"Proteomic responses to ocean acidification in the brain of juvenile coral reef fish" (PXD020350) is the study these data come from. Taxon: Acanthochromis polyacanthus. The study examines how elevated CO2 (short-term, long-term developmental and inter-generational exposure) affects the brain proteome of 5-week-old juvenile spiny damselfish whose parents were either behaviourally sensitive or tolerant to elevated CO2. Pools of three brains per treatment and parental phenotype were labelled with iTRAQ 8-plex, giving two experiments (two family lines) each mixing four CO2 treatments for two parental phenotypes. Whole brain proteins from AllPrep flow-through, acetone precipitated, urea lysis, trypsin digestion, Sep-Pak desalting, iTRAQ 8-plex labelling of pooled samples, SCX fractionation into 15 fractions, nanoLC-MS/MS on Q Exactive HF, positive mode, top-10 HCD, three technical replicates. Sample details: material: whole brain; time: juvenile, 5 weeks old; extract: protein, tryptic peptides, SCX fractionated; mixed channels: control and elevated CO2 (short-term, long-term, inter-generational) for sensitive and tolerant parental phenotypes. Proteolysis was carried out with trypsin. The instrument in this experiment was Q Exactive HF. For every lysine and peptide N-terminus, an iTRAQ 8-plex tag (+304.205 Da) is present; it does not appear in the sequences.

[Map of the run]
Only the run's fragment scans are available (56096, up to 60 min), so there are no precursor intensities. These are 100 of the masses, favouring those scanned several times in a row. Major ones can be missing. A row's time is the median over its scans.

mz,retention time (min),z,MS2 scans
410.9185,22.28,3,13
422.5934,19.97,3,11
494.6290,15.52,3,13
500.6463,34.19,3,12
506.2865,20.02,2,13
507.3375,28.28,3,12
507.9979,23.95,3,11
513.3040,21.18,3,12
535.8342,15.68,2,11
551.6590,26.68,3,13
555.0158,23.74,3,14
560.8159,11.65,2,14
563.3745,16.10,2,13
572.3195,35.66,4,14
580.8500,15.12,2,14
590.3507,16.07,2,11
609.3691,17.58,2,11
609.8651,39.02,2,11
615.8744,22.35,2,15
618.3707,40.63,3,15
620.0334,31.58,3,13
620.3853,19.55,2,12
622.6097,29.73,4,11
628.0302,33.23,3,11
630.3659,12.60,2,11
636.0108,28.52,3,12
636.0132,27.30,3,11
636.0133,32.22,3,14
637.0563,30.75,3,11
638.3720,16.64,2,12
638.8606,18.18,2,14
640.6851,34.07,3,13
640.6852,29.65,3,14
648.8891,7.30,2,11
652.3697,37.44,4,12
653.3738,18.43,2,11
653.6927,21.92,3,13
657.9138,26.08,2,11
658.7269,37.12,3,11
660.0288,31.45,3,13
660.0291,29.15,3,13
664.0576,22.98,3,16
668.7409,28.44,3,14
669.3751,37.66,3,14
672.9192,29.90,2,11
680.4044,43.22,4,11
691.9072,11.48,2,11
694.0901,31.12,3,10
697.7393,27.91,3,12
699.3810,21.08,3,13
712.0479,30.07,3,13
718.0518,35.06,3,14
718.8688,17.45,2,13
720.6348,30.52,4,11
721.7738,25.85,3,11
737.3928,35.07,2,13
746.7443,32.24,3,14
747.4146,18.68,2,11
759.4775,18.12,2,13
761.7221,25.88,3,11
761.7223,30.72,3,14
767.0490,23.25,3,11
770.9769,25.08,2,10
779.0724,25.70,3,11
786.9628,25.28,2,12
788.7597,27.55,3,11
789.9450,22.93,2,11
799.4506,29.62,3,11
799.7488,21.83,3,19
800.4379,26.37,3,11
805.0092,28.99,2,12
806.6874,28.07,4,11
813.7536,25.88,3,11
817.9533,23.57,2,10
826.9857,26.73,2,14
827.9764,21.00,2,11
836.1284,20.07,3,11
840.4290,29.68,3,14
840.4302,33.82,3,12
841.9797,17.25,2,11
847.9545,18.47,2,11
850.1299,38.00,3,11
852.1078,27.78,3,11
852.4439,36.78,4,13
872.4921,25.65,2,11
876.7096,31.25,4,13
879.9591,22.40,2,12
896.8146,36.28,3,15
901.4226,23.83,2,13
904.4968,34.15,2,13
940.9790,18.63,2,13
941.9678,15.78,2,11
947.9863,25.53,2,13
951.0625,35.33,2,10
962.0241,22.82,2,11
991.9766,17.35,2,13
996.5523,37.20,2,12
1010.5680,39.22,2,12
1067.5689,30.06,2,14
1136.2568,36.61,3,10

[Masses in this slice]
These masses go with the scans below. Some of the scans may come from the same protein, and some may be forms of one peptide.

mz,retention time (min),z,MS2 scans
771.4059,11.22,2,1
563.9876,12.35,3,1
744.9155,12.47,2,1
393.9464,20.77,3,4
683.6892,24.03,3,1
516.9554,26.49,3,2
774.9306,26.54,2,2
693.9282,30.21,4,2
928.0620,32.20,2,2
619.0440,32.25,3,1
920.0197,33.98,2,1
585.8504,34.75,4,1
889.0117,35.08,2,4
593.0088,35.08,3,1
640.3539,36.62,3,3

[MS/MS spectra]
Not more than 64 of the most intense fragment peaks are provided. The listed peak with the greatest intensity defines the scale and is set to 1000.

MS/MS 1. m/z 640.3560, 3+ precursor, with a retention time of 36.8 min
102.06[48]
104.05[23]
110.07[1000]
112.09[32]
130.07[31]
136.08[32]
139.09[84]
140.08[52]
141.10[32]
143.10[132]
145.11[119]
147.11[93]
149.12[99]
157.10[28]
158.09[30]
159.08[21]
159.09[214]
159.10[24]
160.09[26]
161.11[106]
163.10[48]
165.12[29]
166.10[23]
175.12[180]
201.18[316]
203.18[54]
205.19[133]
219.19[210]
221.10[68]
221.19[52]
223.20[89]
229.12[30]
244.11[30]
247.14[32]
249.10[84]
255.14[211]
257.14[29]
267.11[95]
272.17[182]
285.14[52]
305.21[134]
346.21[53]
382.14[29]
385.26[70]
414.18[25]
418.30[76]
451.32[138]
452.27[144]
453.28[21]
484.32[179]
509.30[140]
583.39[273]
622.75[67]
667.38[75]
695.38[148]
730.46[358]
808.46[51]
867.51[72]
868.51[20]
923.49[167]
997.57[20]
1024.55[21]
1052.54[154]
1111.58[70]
Top hit: FGWIDEHFVVIPR, 99%
Protein: Lymphatic vessel endothelial hyaluronan receptor 1 (A0A3Q1GNQ6)
What each peak is: {"175.12": "y1+", "272.17": "y2+", "385.26": "y3+", "484.32": "y4+", "583.39": "y5+", "730.46": "y6+", "867.51": "y7+", "1111.58": "y9+", "452.27": "b1+", "509.30": "b2+", "695.38": "b3+", "808.46": "b4+", "923.49": "b5+", "1052.54": "b6+", "158.09": "y1-NH3+", "255.14": "y2-NH3+", "667.38": "a3+", "229.12": "internal-ID", "244.11": "internal-GW", "247.14": "internal-FV", "249.10": "internal-EH-H2O", "257.14": "internal-HF-CO", "267.11": "internal-EH", "285.14": "internal-HF", "346.21": "internal-FVV", "382.14": "internal-DEH", "414.18": "internal-EHF", "102.06": "imm E", "110.07": "imm H", "112.09": "imm R-NH3", "159.09": "imm W", "305.21": "cleaved tag"}

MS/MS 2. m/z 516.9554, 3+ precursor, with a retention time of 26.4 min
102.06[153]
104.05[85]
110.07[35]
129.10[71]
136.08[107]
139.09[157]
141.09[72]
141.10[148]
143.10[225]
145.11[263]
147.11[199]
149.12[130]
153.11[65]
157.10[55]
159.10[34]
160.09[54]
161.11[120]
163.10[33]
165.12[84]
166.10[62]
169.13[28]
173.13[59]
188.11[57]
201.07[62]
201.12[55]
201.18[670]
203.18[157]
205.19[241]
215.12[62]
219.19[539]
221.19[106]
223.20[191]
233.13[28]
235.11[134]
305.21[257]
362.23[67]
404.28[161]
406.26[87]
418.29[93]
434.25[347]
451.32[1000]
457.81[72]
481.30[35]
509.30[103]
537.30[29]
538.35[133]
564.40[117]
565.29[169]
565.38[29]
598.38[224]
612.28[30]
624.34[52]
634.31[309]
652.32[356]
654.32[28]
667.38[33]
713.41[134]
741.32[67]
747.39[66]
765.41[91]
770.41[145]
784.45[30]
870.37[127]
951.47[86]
Top hit: EMSLADFK, 99%
Protein: Thioredoxin-dependent peroxide reductase, mitochondrial (A0A3Q1G0N1)
What each peak is: {"451.32": "y1+", "598.38": "y2+", "713.41": "y3+", "784.45": "y4+", "434.25": "b1+", "565.29": "b2+", "652.32": "b3+", "765.41": "b4+", "951.47": "b6+", "634.31": "b3-H2O+", "747.39": "b4-H2O+", "406.26": "a1+", "537.30": "a2+", "624.34": "a3+", "102.06": "imm E", "104.05": "imm M", "305.21": "cleaved tag"}

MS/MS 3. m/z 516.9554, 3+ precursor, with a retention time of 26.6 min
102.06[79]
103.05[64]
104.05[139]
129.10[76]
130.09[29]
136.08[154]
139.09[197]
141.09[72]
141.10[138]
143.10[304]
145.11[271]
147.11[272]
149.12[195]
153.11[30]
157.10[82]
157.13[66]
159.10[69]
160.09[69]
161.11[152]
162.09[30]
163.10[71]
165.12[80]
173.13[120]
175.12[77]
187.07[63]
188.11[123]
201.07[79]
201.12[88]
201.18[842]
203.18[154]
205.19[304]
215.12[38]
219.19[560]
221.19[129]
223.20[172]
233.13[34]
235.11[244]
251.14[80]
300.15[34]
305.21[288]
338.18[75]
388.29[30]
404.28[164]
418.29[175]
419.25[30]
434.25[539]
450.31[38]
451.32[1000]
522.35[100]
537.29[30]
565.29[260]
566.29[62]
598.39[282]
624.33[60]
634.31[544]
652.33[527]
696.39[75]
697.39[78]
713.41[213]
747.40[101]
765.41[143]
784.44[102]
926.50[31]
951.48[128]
Same precursor as scan 2 and at about the same time. Recurring here: scan 2's b2+, b3+, b4+, b6+, y1+, y2+, y3+ and y4+.
Top hit: EMSLADFK, 99%
Protein: Thioredoxin-dependent peroxide reductase, mitochondrial (A0A3Q1G0N1)
What each peak is: {"451.32": "y1+", "598.39": "y2+", "713.41": "y3+", "784.44": "y4+", "434.25": "b1+", "565.29": "b2+", "652.33": "b3+", "765.41": "b4+", "951.48": "b6+", "696.39": "y3-NH3+", "634.31": "b3-H2O+", "747.40": "b4-H2O+", "537.29": "a2+", "624.33": "a3+", "300.15": "internal-LAD", "102.06": "imm E", "104.05": "imm M", "305.21": "cleaved tag"}

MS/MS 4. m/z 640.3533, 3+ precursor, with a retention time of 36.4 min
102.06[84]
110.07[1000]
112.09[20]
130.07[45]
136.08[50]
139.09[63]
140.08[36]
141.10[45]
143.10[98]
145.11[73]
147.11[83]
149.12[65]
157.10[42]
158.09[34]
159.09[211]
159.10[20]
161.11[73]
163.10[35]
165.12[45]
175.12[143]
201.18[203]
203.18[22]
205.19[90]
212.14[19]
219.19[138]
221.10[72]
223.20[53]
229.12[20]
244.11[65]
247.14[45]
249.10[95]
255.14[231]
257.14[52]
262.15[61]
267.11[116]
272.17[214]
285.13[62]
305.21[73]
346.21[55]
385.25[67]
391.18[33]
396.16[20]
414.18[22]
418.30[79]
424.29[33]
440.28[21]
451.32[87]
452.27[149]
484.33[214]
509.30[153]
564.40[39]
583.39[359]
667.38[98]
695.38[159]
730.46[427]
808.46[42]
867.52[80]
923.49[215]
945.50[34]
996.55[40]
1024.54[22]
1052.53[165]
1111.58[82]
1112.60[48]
Same precursor as scan 1 and at about the same time. Shared peaks include scan 1's y1+, y2+, y3+, y4+, y5+, y6+, y7+ and y9+.
Top hit: FGWIDEHFVVIPR, 99%
Protein: Lymphatic vessel endothelial hyaluronan receptor 1 (A0A3Q1GNQ6)
What each peak is: {"175.12": "y1+", "272.17": "y2+", "385.25": "y3+", "484.33": "y4+", "583.39": "y5+", "730.46": "y6+", "867.52": "y7+", "996.55": "y8+", "1111.58": "y9+", "452.27": "b1+", "509.30": "b2+", "695.38": "b3+", "808.46": "b4+", "923.49": "b5+", "1052.53": "b6+", "158.09": "y1-NH3+", "255.14": "y2-NH3+", "424.29": "a1+", "667.38": "a3+", "1024.54": "a6+", "229.12": "internal-ID", "244.11": "internal-GW", "247.14": "internal-FV", "249.10": "internal-EH-H2O", "257.14": "internal-HF-CO", "267.11": "internal-EH", "285.13": "internal-HF", "346.21": "internal-FVV", "396.16": "internal-EHF-H2O", "414.18": "internal-EHF", "102.06": "imm E", "110.07": "imm H", "112.09": "imm R-NH3", "159.09": "imm W", "305.21": "cleaved tag"}

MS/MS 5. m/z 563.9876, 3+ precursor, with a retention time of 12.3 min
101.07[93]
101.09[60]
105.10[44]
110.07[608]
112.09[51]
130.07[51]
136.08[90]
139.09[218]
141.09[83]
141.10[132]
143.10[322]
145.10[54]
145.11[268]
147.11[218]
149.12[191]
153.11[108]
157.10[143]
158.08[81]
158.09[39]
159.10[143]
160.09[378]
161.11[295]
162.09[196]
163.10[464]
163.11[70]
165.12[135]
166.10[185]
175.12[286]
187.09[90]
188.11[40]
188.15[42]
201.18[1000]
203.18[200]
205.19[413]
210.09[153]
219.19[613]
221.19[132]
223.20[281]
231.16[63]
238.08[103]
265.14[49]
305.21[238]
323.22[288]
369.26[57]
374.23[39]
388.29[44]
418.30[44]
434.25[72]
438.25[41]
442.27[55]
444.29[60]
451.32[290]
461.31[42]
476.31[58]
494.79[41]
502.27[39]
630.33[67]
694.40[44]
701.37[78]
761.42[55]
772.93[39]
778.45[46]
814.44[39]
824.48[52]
Top hit: none found

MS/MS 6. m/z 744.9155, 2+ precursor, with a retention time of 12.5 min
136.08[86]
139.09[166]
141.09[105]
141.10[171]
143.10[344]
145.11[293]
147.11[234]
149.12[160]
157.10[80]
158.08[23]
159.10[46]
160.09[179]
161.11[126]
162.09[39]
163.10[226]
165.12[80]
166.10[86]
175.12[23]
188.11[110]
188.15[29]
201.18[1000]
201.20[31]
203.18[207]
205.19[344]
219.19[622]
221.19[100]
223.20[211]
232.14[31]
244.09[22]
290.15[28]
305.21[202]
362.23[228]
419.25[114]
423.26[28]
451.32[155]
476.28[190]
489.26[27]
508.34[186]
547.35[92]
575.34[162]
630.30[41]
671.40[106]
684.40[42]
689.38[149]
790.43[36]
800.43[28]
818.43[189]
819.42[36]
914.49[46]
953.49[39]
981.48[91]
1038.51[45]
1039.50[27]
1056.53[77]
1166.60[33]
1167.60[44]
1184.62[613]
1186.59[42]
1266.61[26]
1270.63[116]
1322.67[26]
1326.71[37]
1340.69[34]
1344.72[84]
Top hit: GGGVNEYGK, 99%
Protein: ADAM metallopeptidase domain 22 (A0A3Q1GV72)
What each peak is: {"451.32": "y1+", "508.34": "y2+", "671.40": "y3+", "800.43": "y4+", "914.49": "y5+", "362.23": "b1+", "419.25": "b2+", "476.28": "b3+", "575.34": "b4+", "689.38": "b5+", "818.43": "b6+", "981.48": "b7+", "1038.51": "b8+", "547.35": "a4+", "790.43": "a6+", "953.49": "a7+", "136.08": "imm Y", "305.21": "cleaved tag"}

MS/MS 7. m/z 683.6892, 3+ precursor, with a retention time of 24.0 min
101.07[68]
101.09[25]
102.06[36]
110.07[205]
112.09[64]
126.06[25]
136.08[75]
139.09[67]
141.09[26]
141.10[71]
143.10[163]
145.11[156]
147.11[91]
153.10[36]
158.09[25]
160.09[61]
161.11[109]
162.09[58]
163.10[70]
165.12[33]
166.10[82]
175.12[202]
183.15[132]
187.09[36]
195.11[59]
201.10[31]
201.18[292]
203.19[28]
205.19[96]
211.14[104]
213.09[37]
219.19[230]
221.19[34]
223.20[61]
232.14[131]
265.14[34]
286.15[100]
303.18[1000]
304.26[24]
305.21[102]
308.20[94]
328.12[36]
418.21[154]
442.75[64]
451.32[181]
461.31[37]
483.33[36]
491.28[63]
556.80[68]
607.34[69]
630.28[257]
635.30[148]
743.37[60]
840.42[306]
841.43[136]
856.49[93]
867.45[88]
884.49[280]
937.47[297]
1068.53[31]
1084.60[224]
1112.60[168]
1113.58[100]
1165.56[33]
Top hit: RYPYPMPPLPDDQR, 99%
Protein: ADAM metallopeptidase domain 22 (A0A3Q1GV72)
What each peak is: {"175.12": "y1+", "303.18": "y2+", "418.21": "y3+", "630.28": "y5+", "743.37": "y6+", "840.42": "y7+", "937.47": "y8+", "1068.53": "y9+", "1165.56": "y10+", "461.31": "b1+", "884.49": "b4+", "442.75": "b4++", "491.28": "b5++", "1112.60": "b6+", "556.80": "b6++", "158.09": "y1-NH3+", "286.15": "y2-NH3+", "867.45": "b4-NH3+", "856.49": "a4+", "183.15": "internal-PL-CO", "195.11": "internal-PP", "211.14": "internal-PL", "213.09": "internal-PD", "308.20": "internal-PPL", "328.12": "internal-PDD", "635.30": "internal-PPLPDD", "101.07": "imm Q", "112.09": "imm R-NH3", "136.08": "imm Y", "305.21": "cleaved tag"}

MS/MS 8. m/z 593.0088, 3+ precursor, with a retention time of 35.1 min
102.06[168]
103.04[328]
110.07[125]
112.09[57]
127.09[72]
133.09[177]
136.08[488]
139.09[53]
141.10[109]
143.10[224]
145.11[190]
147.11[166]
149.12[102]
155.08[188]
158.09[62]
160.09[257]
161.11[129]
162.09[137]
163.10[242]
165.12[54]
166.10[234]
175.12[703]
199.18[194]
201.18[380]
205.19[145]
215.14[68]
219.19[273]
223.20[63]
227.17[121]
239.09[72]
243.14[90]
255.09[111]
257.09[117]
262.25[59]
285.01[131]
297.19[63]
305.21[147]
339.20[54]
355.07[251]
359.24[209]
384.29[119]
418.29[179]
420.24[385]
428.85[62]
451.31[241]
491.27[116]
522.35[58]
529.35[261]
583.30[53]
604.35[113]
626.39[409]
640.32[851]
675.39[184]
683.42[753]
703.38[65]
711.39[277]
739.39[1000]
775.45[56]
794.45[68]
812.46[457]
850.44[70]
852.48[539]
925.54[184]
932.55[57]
Top hit: DYGVLLEGPGIALR, 99%
Protein: Thioredoxin-dependent peroxide reductase, mitochondrial (A0A3Q1G0N1)
What each peak is: {"175.12": "y1+", "359.24": "y3+", "529.35": "y5+", "626.39": "y6+", "683.42": "y7+", "812.46": "y8+", "925.54": "y9+", "420.24": "b1+", "583.30": "b2+", "640.32": "b3+", "739.39": "b4+", "852.48": "b5+", "158.09": "y1-NH3+", "794.45": "y8-H2O+", "711.39": "a4+", "127.09": "internal-GP-CO", "155.08": "internal-GP", "199.18": "internal-LL-CO", "215.14": "internal-LE-CO", "227.17": "internal-LL", "243.14": "internal-LE", "339.20": "internal-PGIA", "102.06": "imm E", "112.09": "imm R-NH3", "136.08": "imm Y", "305.21": "cleaved tag"}

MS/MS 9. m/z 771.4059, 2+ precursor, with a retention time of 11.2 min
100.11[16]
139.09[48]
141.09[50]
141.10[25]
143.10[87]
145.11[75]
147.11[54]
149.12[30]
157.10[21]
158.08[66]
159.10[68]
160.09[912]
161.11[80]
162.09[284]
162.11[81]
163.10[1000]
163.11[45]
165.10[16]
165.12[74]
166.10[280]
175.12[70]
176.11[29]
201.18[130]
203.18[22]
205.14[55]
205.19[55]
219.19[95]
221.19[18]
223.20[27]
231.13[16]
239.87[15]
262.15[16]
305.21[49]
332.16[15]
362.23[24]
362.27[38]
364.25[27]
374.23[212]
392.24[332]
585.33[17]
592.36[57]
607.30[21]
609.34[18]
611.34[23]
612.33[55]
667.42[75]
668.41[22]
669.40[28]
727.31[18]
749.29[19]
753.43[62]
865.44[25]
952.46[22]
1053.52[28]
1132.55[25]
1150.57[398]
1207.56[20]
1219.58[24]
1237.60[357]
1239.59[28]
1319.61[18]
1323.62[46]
Top hit: SPTSSTGSIASSR, 90%
Protein: ADAM metallopeptidase domain 22 (A0A3Q1GV72)
What each peak is: {"175.12": "y1+", "262.15": "y2+", "865.44": "y9+", "952.46": "y10+", "1053.52": "y11+", "1150.57": "y12+", "392.24": "b1+", "332.16": "y3-NH3+", "364.25": "a1+"}

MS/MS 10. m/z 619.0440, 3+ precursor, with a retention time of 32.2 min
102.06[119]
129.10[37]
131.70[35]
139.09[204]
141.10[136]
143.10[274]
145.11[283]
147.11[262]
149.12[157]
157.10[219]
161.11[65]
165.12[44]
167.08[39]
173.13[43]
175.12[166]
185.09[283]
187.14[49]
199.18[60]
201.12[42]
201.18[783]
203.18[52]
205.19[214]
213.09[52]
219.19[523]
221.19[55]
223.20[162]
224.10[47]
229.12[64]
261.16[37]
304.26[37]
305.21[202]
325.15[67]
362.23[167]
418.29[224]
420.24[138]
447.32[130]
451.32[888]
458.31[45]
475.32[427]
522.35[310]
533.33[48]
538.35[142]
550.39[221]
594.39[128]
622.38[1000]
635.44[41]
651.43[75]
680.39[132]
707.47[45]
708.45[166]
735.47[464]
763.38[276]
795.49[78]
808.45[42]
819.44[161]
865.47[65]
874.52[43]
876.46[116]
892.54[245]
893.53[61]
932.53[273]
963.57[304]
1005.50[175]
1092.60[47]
Top hit: GLFIIDPSGTVK, 99%
Protein: Thioredoxin-dependent peroxide reductase, mitochondrial (A0A3Q1G0N1)
What each peak is: {"451.32": "y1+", "550.39": "y2+", "651.43": "y3+", "708.45": "y4+", "795.49": "y5+", "892.54": "y6+", "362.23": "b1+", "475.32": "b2+", "622.38": "b3+", "735.47": "b4+", "963.57": "b6+", "874.52": "y6-H2O+", "447.32": "a2+", "594.39": "a3+", "707.47": "a4+", "305.21": "cleaved tag"}

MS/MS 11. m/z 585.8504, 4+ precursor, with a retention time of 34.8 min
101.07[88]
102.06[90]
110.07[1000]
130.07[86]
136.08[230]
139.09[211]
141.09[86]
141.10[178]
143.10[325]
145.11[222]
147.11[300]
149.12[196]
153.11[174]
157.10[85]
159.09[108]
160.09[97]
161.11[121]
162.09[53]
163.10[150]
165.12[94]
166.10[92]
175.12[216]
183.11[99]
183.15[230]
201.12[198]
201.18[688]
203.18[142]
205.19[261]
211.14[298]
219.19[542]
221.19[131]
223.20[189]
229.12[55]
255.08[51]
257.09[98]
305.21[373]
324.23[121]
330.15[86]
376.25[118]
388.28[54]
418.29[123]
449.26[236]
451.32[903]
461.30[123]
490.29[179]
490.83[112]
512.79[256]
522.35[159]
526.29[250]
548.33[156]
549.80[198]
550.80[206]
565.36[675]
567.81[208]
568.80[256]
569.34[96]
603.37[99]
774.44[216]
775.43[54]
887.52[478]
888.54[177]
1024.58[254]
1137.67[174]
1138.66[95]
Top hit: AGGLGNIHIPLLSDLNK, 99%
Protein: Thioredoxin-dependent peroxide reductase, mitochondrial (A0A3Q1G0N1)
What each peak is: {"451.32": "y1+", "565.36": "y2+", "376.25": "b1+", "490.29": "b3+", "603.37": "b4+", "774.44": "b6+", "887.52": "b7+", "1024.58": "b8+", "512.79": "b8++", "1137.67": "b9+", "569.34": "b9++", "548.33": "y2-NH3+", "324.23": "internal-IPL", "526.29": "internal-PLLSD", "110.07": "imm H", "305.21": "cleaved tag"}

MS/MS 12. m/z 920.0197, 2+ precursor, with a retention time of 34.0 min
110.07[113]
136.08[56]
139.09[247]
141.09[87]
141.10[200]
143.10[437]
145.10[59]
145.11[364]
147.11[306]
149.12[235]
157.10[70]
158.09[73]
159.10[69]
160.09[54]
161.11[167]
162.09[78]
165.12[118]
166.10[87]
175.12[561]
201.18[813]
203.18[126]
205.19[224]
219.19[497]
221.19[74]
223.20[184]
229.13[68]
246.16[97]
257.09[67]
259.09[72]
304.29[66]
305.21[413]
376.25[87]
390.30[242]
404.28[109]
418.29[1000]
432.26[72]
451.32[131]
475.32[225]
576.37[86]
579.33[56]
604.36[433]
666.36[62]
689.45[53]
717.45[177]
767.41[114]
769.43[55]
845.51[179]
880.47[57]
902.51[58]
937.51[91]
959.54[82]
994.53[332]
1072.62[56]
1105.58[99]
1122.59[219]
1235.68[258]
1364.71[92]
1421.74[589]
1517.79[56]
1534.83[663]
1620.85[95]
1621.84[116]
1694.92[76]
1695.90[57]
Top hit: LGELQGGLTSFSVAR, 99%
Protein: ADAM metallopeptidase domain 22 (A0A3Q1GV72)
What each peak is: {"175.12": "y1+", "246.16": "y2+", "432.26": "y4+", "579.33": "y5+", "666.36": "y6+", "767.41": "y7+", "937.51": "y9+", "994.53": "y10+", "1122.59": "y11+", "1235.68": "y12+", "1364.71": "y13+", "1421.74": "y14+", "418.29": "b1+", "475.32": "b2+", "604.36": "b3+", "717.45": "b4+", "845.51": "b5+", "959.54": "b7+", "1072.62": "b8+", "158.09": "y1-NH3+", "229.13": "y2-NH3+", "1105.58": "y11-NH3+", "390.30": "a1+", "576.37": "a3+", "689.45": "a4+", "305.21": "cleaved tag"}

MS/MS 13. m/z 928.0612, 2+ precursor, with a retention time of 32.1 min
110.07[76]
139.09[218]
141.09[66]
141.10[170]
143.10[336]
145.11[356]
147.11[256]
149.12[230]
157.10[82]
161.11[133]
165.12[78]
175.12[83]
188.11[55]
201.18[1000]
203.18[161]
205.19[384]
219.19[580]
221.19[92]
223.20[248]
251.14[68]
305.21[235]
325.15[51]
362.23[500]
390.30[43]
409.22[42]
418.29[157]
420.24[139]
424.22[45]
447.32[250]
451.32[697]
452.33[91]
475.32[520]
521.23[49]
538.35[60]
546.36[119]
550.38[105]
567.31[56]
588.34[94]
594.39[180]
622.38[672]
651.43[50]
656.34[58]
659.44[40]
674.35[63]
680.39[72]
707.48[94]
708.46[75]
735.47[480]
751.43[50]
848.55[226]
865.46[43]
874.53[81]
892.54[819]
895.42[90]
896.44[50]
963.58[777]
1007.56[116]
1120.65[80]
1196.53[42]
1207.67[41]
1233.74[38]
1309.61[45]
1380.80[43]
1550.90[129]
Same neutral mass as scan 10, in a different charge state and at about the same time. The peaks in common include scan 10's b3+, b4+, b6+, y1+, y2+, y3+, y4+ and y6+.
Top hit: GLFIIDPSGTVK, 99%
Protein: Thioredoxin-dependent peroxide reductase, mitochondrial (A0A3Q1G0N1)
What each peak is: {"451.32": "y1+", "550.38": "y2+", "651.43": "y3+", "708.46": "y4+", "892.54": "y6+", "1007.56": "y7+", "1120.65": "y8+", "1233.74": "y9+", "1380.80": "y10+", "362.23": "b1+", "475.32": "b2+", "622.38": "b3+", "735.47": "b4+", "848.55": "b5+", "963.58": "b6+", "874.53": "y6-H2O+", "447.32": "a2+", "594.39": "a3+", "707.48": "a4+", "305.21": "cleaved tag"}

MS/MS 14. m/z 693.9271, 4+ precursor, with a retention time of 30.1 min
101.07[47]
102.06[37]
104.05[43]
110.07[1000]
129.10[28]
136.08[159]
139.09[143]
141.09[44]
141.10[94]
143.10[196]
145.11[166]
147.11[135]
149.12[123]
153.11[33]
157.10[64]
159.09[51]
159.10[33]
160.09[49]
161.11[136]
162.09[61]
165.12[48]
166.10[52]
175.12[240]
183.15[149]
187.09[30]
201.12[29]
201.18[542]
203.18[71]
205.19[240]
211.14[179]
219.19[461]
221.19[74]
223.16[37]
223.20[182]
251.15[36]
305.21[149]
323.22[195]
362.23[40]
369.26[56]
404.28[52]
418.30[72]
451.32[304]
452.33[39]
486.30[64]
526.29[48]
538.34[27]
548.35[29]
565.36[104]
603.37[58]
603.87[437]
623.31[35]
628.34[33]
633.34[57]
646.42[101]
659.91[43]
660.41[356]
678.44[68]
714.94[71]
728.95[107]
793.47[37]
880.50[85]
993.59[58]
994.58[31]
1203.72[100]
Compared with scan 11, the neutral mass is about 432.31 Da heavier. Recurring here: that scan's y1+ and y2+. Shifted by that mass, divided by the ion's charge: scan 11's b8++ to 728.95 (b9++ here).
Top hit: KAGGLGNIHIPLLSDLNK, 99%
Protein: Thioredoxin-dependent peroxide reductase, mitochondrial (A0A3Q1G0N1)
What each peak is: {"451.32": "y1+", "565.36": "y2+", "678.44": "y3+", "793.47": "y4+", "880.50": "y5+", "993.59": "y6+", "1203.72": "y8+", "369.26": "b1++", "603.87": "b7++", "660.41": "b8++", "728.95": "b9++", "486.30": "b9+++", "538.34": "b6-NH3++", "526.29": "internal-PLLSD", "110.07": "imm H", "305.21": "cleaved tag"}

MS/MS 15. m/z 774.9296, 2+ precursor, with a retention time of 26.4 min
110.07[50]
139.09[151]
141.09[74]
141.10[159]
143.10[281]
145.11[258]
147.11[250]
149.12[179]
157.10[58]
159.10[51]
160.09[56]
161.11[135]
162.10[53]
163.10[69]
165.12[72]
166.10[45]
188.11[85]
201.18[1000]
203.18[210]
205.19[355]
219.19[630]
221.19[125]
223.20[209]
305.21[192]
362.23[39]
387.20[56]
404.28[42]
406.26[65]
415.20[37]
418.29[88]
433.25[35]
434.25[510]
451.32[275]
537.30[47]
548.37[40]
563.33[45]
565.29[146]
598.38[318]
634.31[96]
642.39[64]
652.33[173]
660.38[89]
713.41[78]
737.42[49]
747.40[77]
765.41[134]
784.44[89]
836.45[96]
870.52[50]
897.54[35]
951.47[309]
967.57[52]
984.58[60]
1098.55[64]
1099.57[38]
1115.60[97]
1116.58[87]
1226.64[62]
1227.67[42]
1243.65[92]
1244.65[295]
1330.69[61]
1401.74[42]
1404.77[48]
Same neutral mass as scan 2, at another charge and at about the same time. The peaks in common include that scan's b2+, b3+, b4+, b6+, y1+, y2+, y3+ and y4+.
Top hit: EMSLADFK, 99%
Protein: Thioredoxin-dependent peroxide reductase, mitochondrial (A0A3Q1G0N1)
What each peak is: {"451.32": "y1+", "598.38": "y2+", "713.41": "y3+", "784.44": "y4+", "897.54": "y5+", "984.58": "y6+", "1115.60": "y7+", "434.25": "b1+", "565.29": "b2+", "652.33": "b3+", "765.41": "b4+", "836.45": "b5+", "951.47": "b6+", "1098.55": "b7+", "634.31": "b3-H2O+", "747.40": "b4-H2O+", "406.26": "a1+", "537.30": "a2+", "737.42": "a4+", "305.21": "cleaved tag"}

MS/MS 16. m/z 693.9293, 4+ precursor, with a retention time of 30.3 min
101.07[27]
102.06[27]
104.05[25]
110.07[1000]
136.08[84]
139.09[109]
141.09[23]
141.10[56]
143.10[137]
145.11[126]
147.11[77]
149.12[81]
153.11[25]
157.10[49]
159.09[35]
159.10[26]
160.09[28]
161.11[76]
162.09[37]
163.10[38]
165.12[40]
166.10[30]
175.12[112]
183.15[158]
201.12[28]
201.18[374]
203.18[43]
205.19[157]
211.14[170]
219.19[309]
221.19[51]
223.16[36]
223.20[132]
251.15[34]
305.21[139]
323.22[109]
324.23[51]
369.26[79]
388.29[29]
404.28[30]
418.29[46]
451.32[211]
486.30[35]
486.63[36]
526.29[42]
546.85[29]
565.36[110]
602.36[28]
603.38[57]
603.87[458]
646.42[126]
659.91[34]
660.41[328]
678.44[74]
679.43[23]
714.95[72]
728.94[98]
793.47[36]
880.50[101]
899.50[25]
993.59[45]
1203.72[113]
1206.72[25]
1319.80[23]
Same precursor as scan 14 and at about the same time. The peaks in common include scan 14's b9+++, y1+, y2+, y3+, y4+, y5+, y6+ and y8+.
Top hit: KAGGLGNIHIPLLSDLNK, 99%
Protein: Thioredoxin-dependent peroxide reductase, mitochondrial (A0A3Q1G0N1)
What each peak is: {"451.32": "y1+", "565.36": "y2+", "678.44": "y3+", "793.47": "y4+", "880.50": "y5+", "993.59": "y6+", "1203.72": "y8+", "602.36": "y8++", "369.26": "b1++", "546.85": "b6++", "1206.72": "b7+", "603.87": "b7++", "660.41": "b8++", "728.94": "b9++", "486.30": "b9+++", "183.15": "internal-IP-CO", "201.12": "internal-LS", "211.14": "internal-IP", "251.15": "internal-IH", "324.23": "internal-IPL", "526.29": "internal-PLLSD", "110.07": "imm H", "305.21": "cleaved tag", "486.63": "b9+++ 13C"}

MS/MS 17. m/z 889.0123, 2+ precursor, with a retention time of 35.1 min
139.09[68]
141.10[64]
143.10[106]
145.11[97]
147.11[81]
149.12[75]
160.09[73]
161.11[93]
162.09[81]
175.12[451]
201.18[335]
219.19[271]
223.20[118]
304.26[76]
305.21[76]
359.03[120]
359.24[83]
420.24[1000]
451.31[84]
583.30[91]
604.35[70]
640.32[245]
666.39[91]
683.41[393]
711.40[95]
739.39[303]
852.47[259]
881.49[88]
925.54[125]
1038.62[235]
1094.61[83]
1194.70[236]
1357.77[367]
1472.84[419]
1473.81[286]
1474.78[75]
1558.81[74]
Same neutral mass as scan 8, in a different charge state and at about the same time. Recurring here: scan 8's b2+, b3+, b4+, b5+, y1+, y3+, y7+ and y9+.
Top hit: DYGVLLEGPGIALR, 99%
Protein: Thioredoxin-dependent peroxide reductase, mitochondrial (A0A3Q1G0N1)
What each peak is: {"175.12": "y1+", "359.24": "y3+", "683.41": "y7+", "925.54": "y9+", "1038.62": "y10+", "1194.70": "y12+", "1357.77": "y13+", "420.24": "b1+", "583.30": "b2+", "640.32": "b3+", "739.39": "b4+", "852.47": "b5+", "1094.61": "b7+", "666.39": "y7-NH3+", "305.21": "cleaved tag"}

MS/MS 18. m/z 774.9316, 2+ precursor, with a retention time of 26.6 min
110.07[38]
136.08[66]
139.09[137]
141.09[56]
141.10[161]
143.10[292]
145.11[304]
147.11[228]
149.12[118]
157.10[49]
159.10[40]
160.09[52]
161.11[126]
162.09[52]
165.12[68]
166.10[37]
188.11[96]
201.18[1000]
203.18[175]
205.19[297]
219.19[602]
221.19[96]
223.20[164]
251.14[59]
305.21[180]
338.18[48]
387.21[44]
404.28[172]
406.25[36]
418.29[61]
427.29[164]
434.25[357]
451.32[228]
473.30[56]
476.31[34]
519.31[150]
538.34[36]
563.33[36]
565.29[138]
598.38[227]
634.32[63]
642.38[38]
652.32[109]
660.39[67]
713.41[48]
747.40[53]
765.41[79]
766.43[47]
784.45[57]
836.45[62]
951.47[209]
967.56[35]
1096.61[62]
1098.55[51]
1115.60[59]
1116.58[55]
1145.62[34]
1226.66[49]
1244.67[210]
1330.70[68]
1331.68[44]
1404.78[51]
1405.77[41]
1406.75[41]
Same precursor as scan 15 and at about the same time. Shared peaks include scan 15's b5+, b6+, b7+, y1+, y2+, y3+, y4+ and y7+.
Top hit: EMSLADFK, 99%
Protein: Thioredoxin-dependent peroxide reductase, mitochondrial (A0A3Q1G0N1)
What each peak is: {"451.32": "y1+", "598.38": "y2+", "713.41": "y3+", "784.45": "y4+", "1115.60": "y7+", "434.25": "b1+", "565.29": "b2+", "652.32": "b3+", "765.41": "b4+", "836.45": "b5+", "951.47": "b6+", "1098.55": "b7+", "634.32": "b3-H2O+", "747.40": "b4-H2O+", "406.25": "a1+", "305.21": "cleaved tag"}

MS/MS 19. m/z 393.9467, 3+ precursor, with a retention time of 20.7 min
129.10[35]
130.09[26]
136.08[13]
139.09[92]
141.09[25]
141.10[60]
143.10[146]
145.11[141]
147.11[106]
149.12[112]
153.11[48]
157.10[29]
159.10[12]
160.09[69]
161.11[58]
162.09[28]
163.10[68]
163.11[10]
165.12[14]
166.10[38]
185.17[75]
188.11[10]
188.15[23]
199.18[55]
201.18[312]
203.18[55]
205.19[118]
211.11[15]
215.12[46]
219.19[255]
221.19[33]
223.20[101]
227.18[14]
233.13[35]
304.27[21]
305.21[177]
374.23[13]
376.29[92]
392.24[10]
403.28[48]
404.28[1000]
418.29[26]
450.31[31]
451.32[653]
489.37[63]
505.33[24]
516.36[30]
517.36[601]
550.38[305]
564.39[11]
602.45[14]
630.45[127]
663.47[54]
Top hit: no peptide assigned

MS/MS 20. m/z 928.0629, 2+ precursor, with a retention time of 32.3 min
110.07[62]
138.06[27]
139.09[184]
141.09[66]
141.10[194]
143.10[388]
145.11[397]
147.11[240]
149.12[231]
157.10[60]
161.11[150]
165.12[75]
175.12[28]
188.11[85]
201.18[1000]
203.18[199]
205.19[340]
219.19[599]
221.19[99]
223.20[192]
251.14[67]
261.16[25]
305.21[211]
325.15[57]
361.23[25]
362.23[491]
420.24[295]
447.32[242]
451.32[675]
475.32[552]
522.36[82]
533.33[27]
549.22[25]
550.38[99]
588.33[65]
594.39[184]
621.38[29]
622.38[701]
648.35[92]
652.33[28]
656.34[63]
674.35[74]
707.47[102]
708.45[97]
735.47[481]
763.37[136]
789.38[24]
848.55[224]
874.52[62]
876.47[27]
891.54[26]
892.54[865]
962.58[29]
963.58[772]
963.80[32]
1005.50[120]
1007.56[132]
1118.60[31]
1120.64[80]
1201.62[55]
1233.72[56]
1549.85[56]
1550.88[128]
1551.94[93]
Same neutral mass as scan 10, in a different charge state and at about the same time. The peaks in common include scan 10's b2+, b3+, b4+, b6+, y1+, y2+, y4+ and y6+.
Top hit: GLFIIDPSGTVK, 99%
Protein: Thioredoxin-dependent peroxide reductase, mitochondrial (A0A3Q1G0N1)
What each peak is: {"451.32": "y1+", "550.38": "y2+", "708.45": "y4+", "892.54": "y6+", "1007.56": "y7+", "1120.64": "y8+", "362.23": "b1+", "475.32": "b2+", "622.38": "b3+", "735.47": "b4+", "848.55": "b5+", "963.58": "b6+", "874.52": "y6-H2O+", "447.32": "a2+", "594.39": "a3+", "707.47": "a4+", "261.16": "internal-LF", "305.21": "cleaved tag"}

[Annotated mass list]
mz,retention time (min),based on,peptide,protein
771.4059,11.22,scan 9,SPTSSTGSIASSR,ADAM metallopeptidase domain 22 (A0A3Q1GV72)
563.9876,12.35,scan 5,unlabelled,-
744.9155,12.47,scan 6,GGGVNEYGK,ADAM metallopeptidase domain 22 (A0A3Q1GV72)
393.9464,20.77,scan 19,unlabelled,-
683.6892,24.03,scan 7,RYPYPMPPLPDDQR,ADAM metallopeptidase domain 22 (A0A3Q1GV72)
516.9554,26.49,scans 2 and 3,EMSLADFK,"Thioredoxin-dependent peroxide reductase, mitochondrial (A0A3Q1G0N1)"
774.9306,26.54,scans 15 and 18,EMSLADFK,"Thioredoxin-dependent peroxide reductase, mitochondrial (A0A3Q1G0N1)"
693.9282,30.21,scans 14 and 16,KAGGLGNIHIPLLSDLNK,"Thioredoxin-dependent peroxide reductase, mitochondrial (A0A3Q1G0N1)"
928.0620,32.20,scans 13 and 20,GLFIIDPSGTVK,"Thioredoxin-dependent peroxide reductase, mitochondrial (A0A3Q1G0N1)"
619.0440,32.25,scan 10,GLFIIDPSGTVK,"Thioredoxin-dependent peroxide reductase, mitochondrial (A0A3Q1G0N1)"
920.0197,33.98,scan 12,LGELQGGLTSFSVAR,ADAM metallopeptidase domain 22 (A0A3Q1GV72)
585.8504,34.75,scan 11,AGGLGNIHIPLLSDLNK,"Thioredoxin-dependent peroxide reductase, mitochondrial (A0A3Q1G0N1)"
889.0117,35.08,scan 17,DYGVLLEGPGIALR,"Thioredoxin-dependent peroxide reductase, mitochondrial (A0A3Q1G0N1)"
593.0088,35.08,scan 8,DYGVLLEGPGIALR,"Thioredoxin-dependent peroxide reductase, mitochondrial (A0A3Q1G0N1)"
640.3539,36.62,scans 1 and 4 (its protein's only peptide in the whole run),FGWIDEHFVVIPR,Lymphatic vessel endothelial hyaluronan receptor 1 (A0A3Q1GNQ6) (rests on one peptide)

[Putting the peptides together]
- Scans 2, 3, 8, 10, 11, 13, 14, 15, 16, 17, 18 and 20: 5 peptides of Thioredoxin-dependent peroxide reductase, mitochondrial (A0A3Q1G0N1). These scans cover residues 77-84, 142-159 and 164-189 of its 240 residues.
- Scans 6, 7, 9 and 12: 4 peptides of ADAM metallopeptidase domain 22 (A0A3Q1GV72). These scans cover residues 373-381, 633-647 and 926-952 of its 966 residues.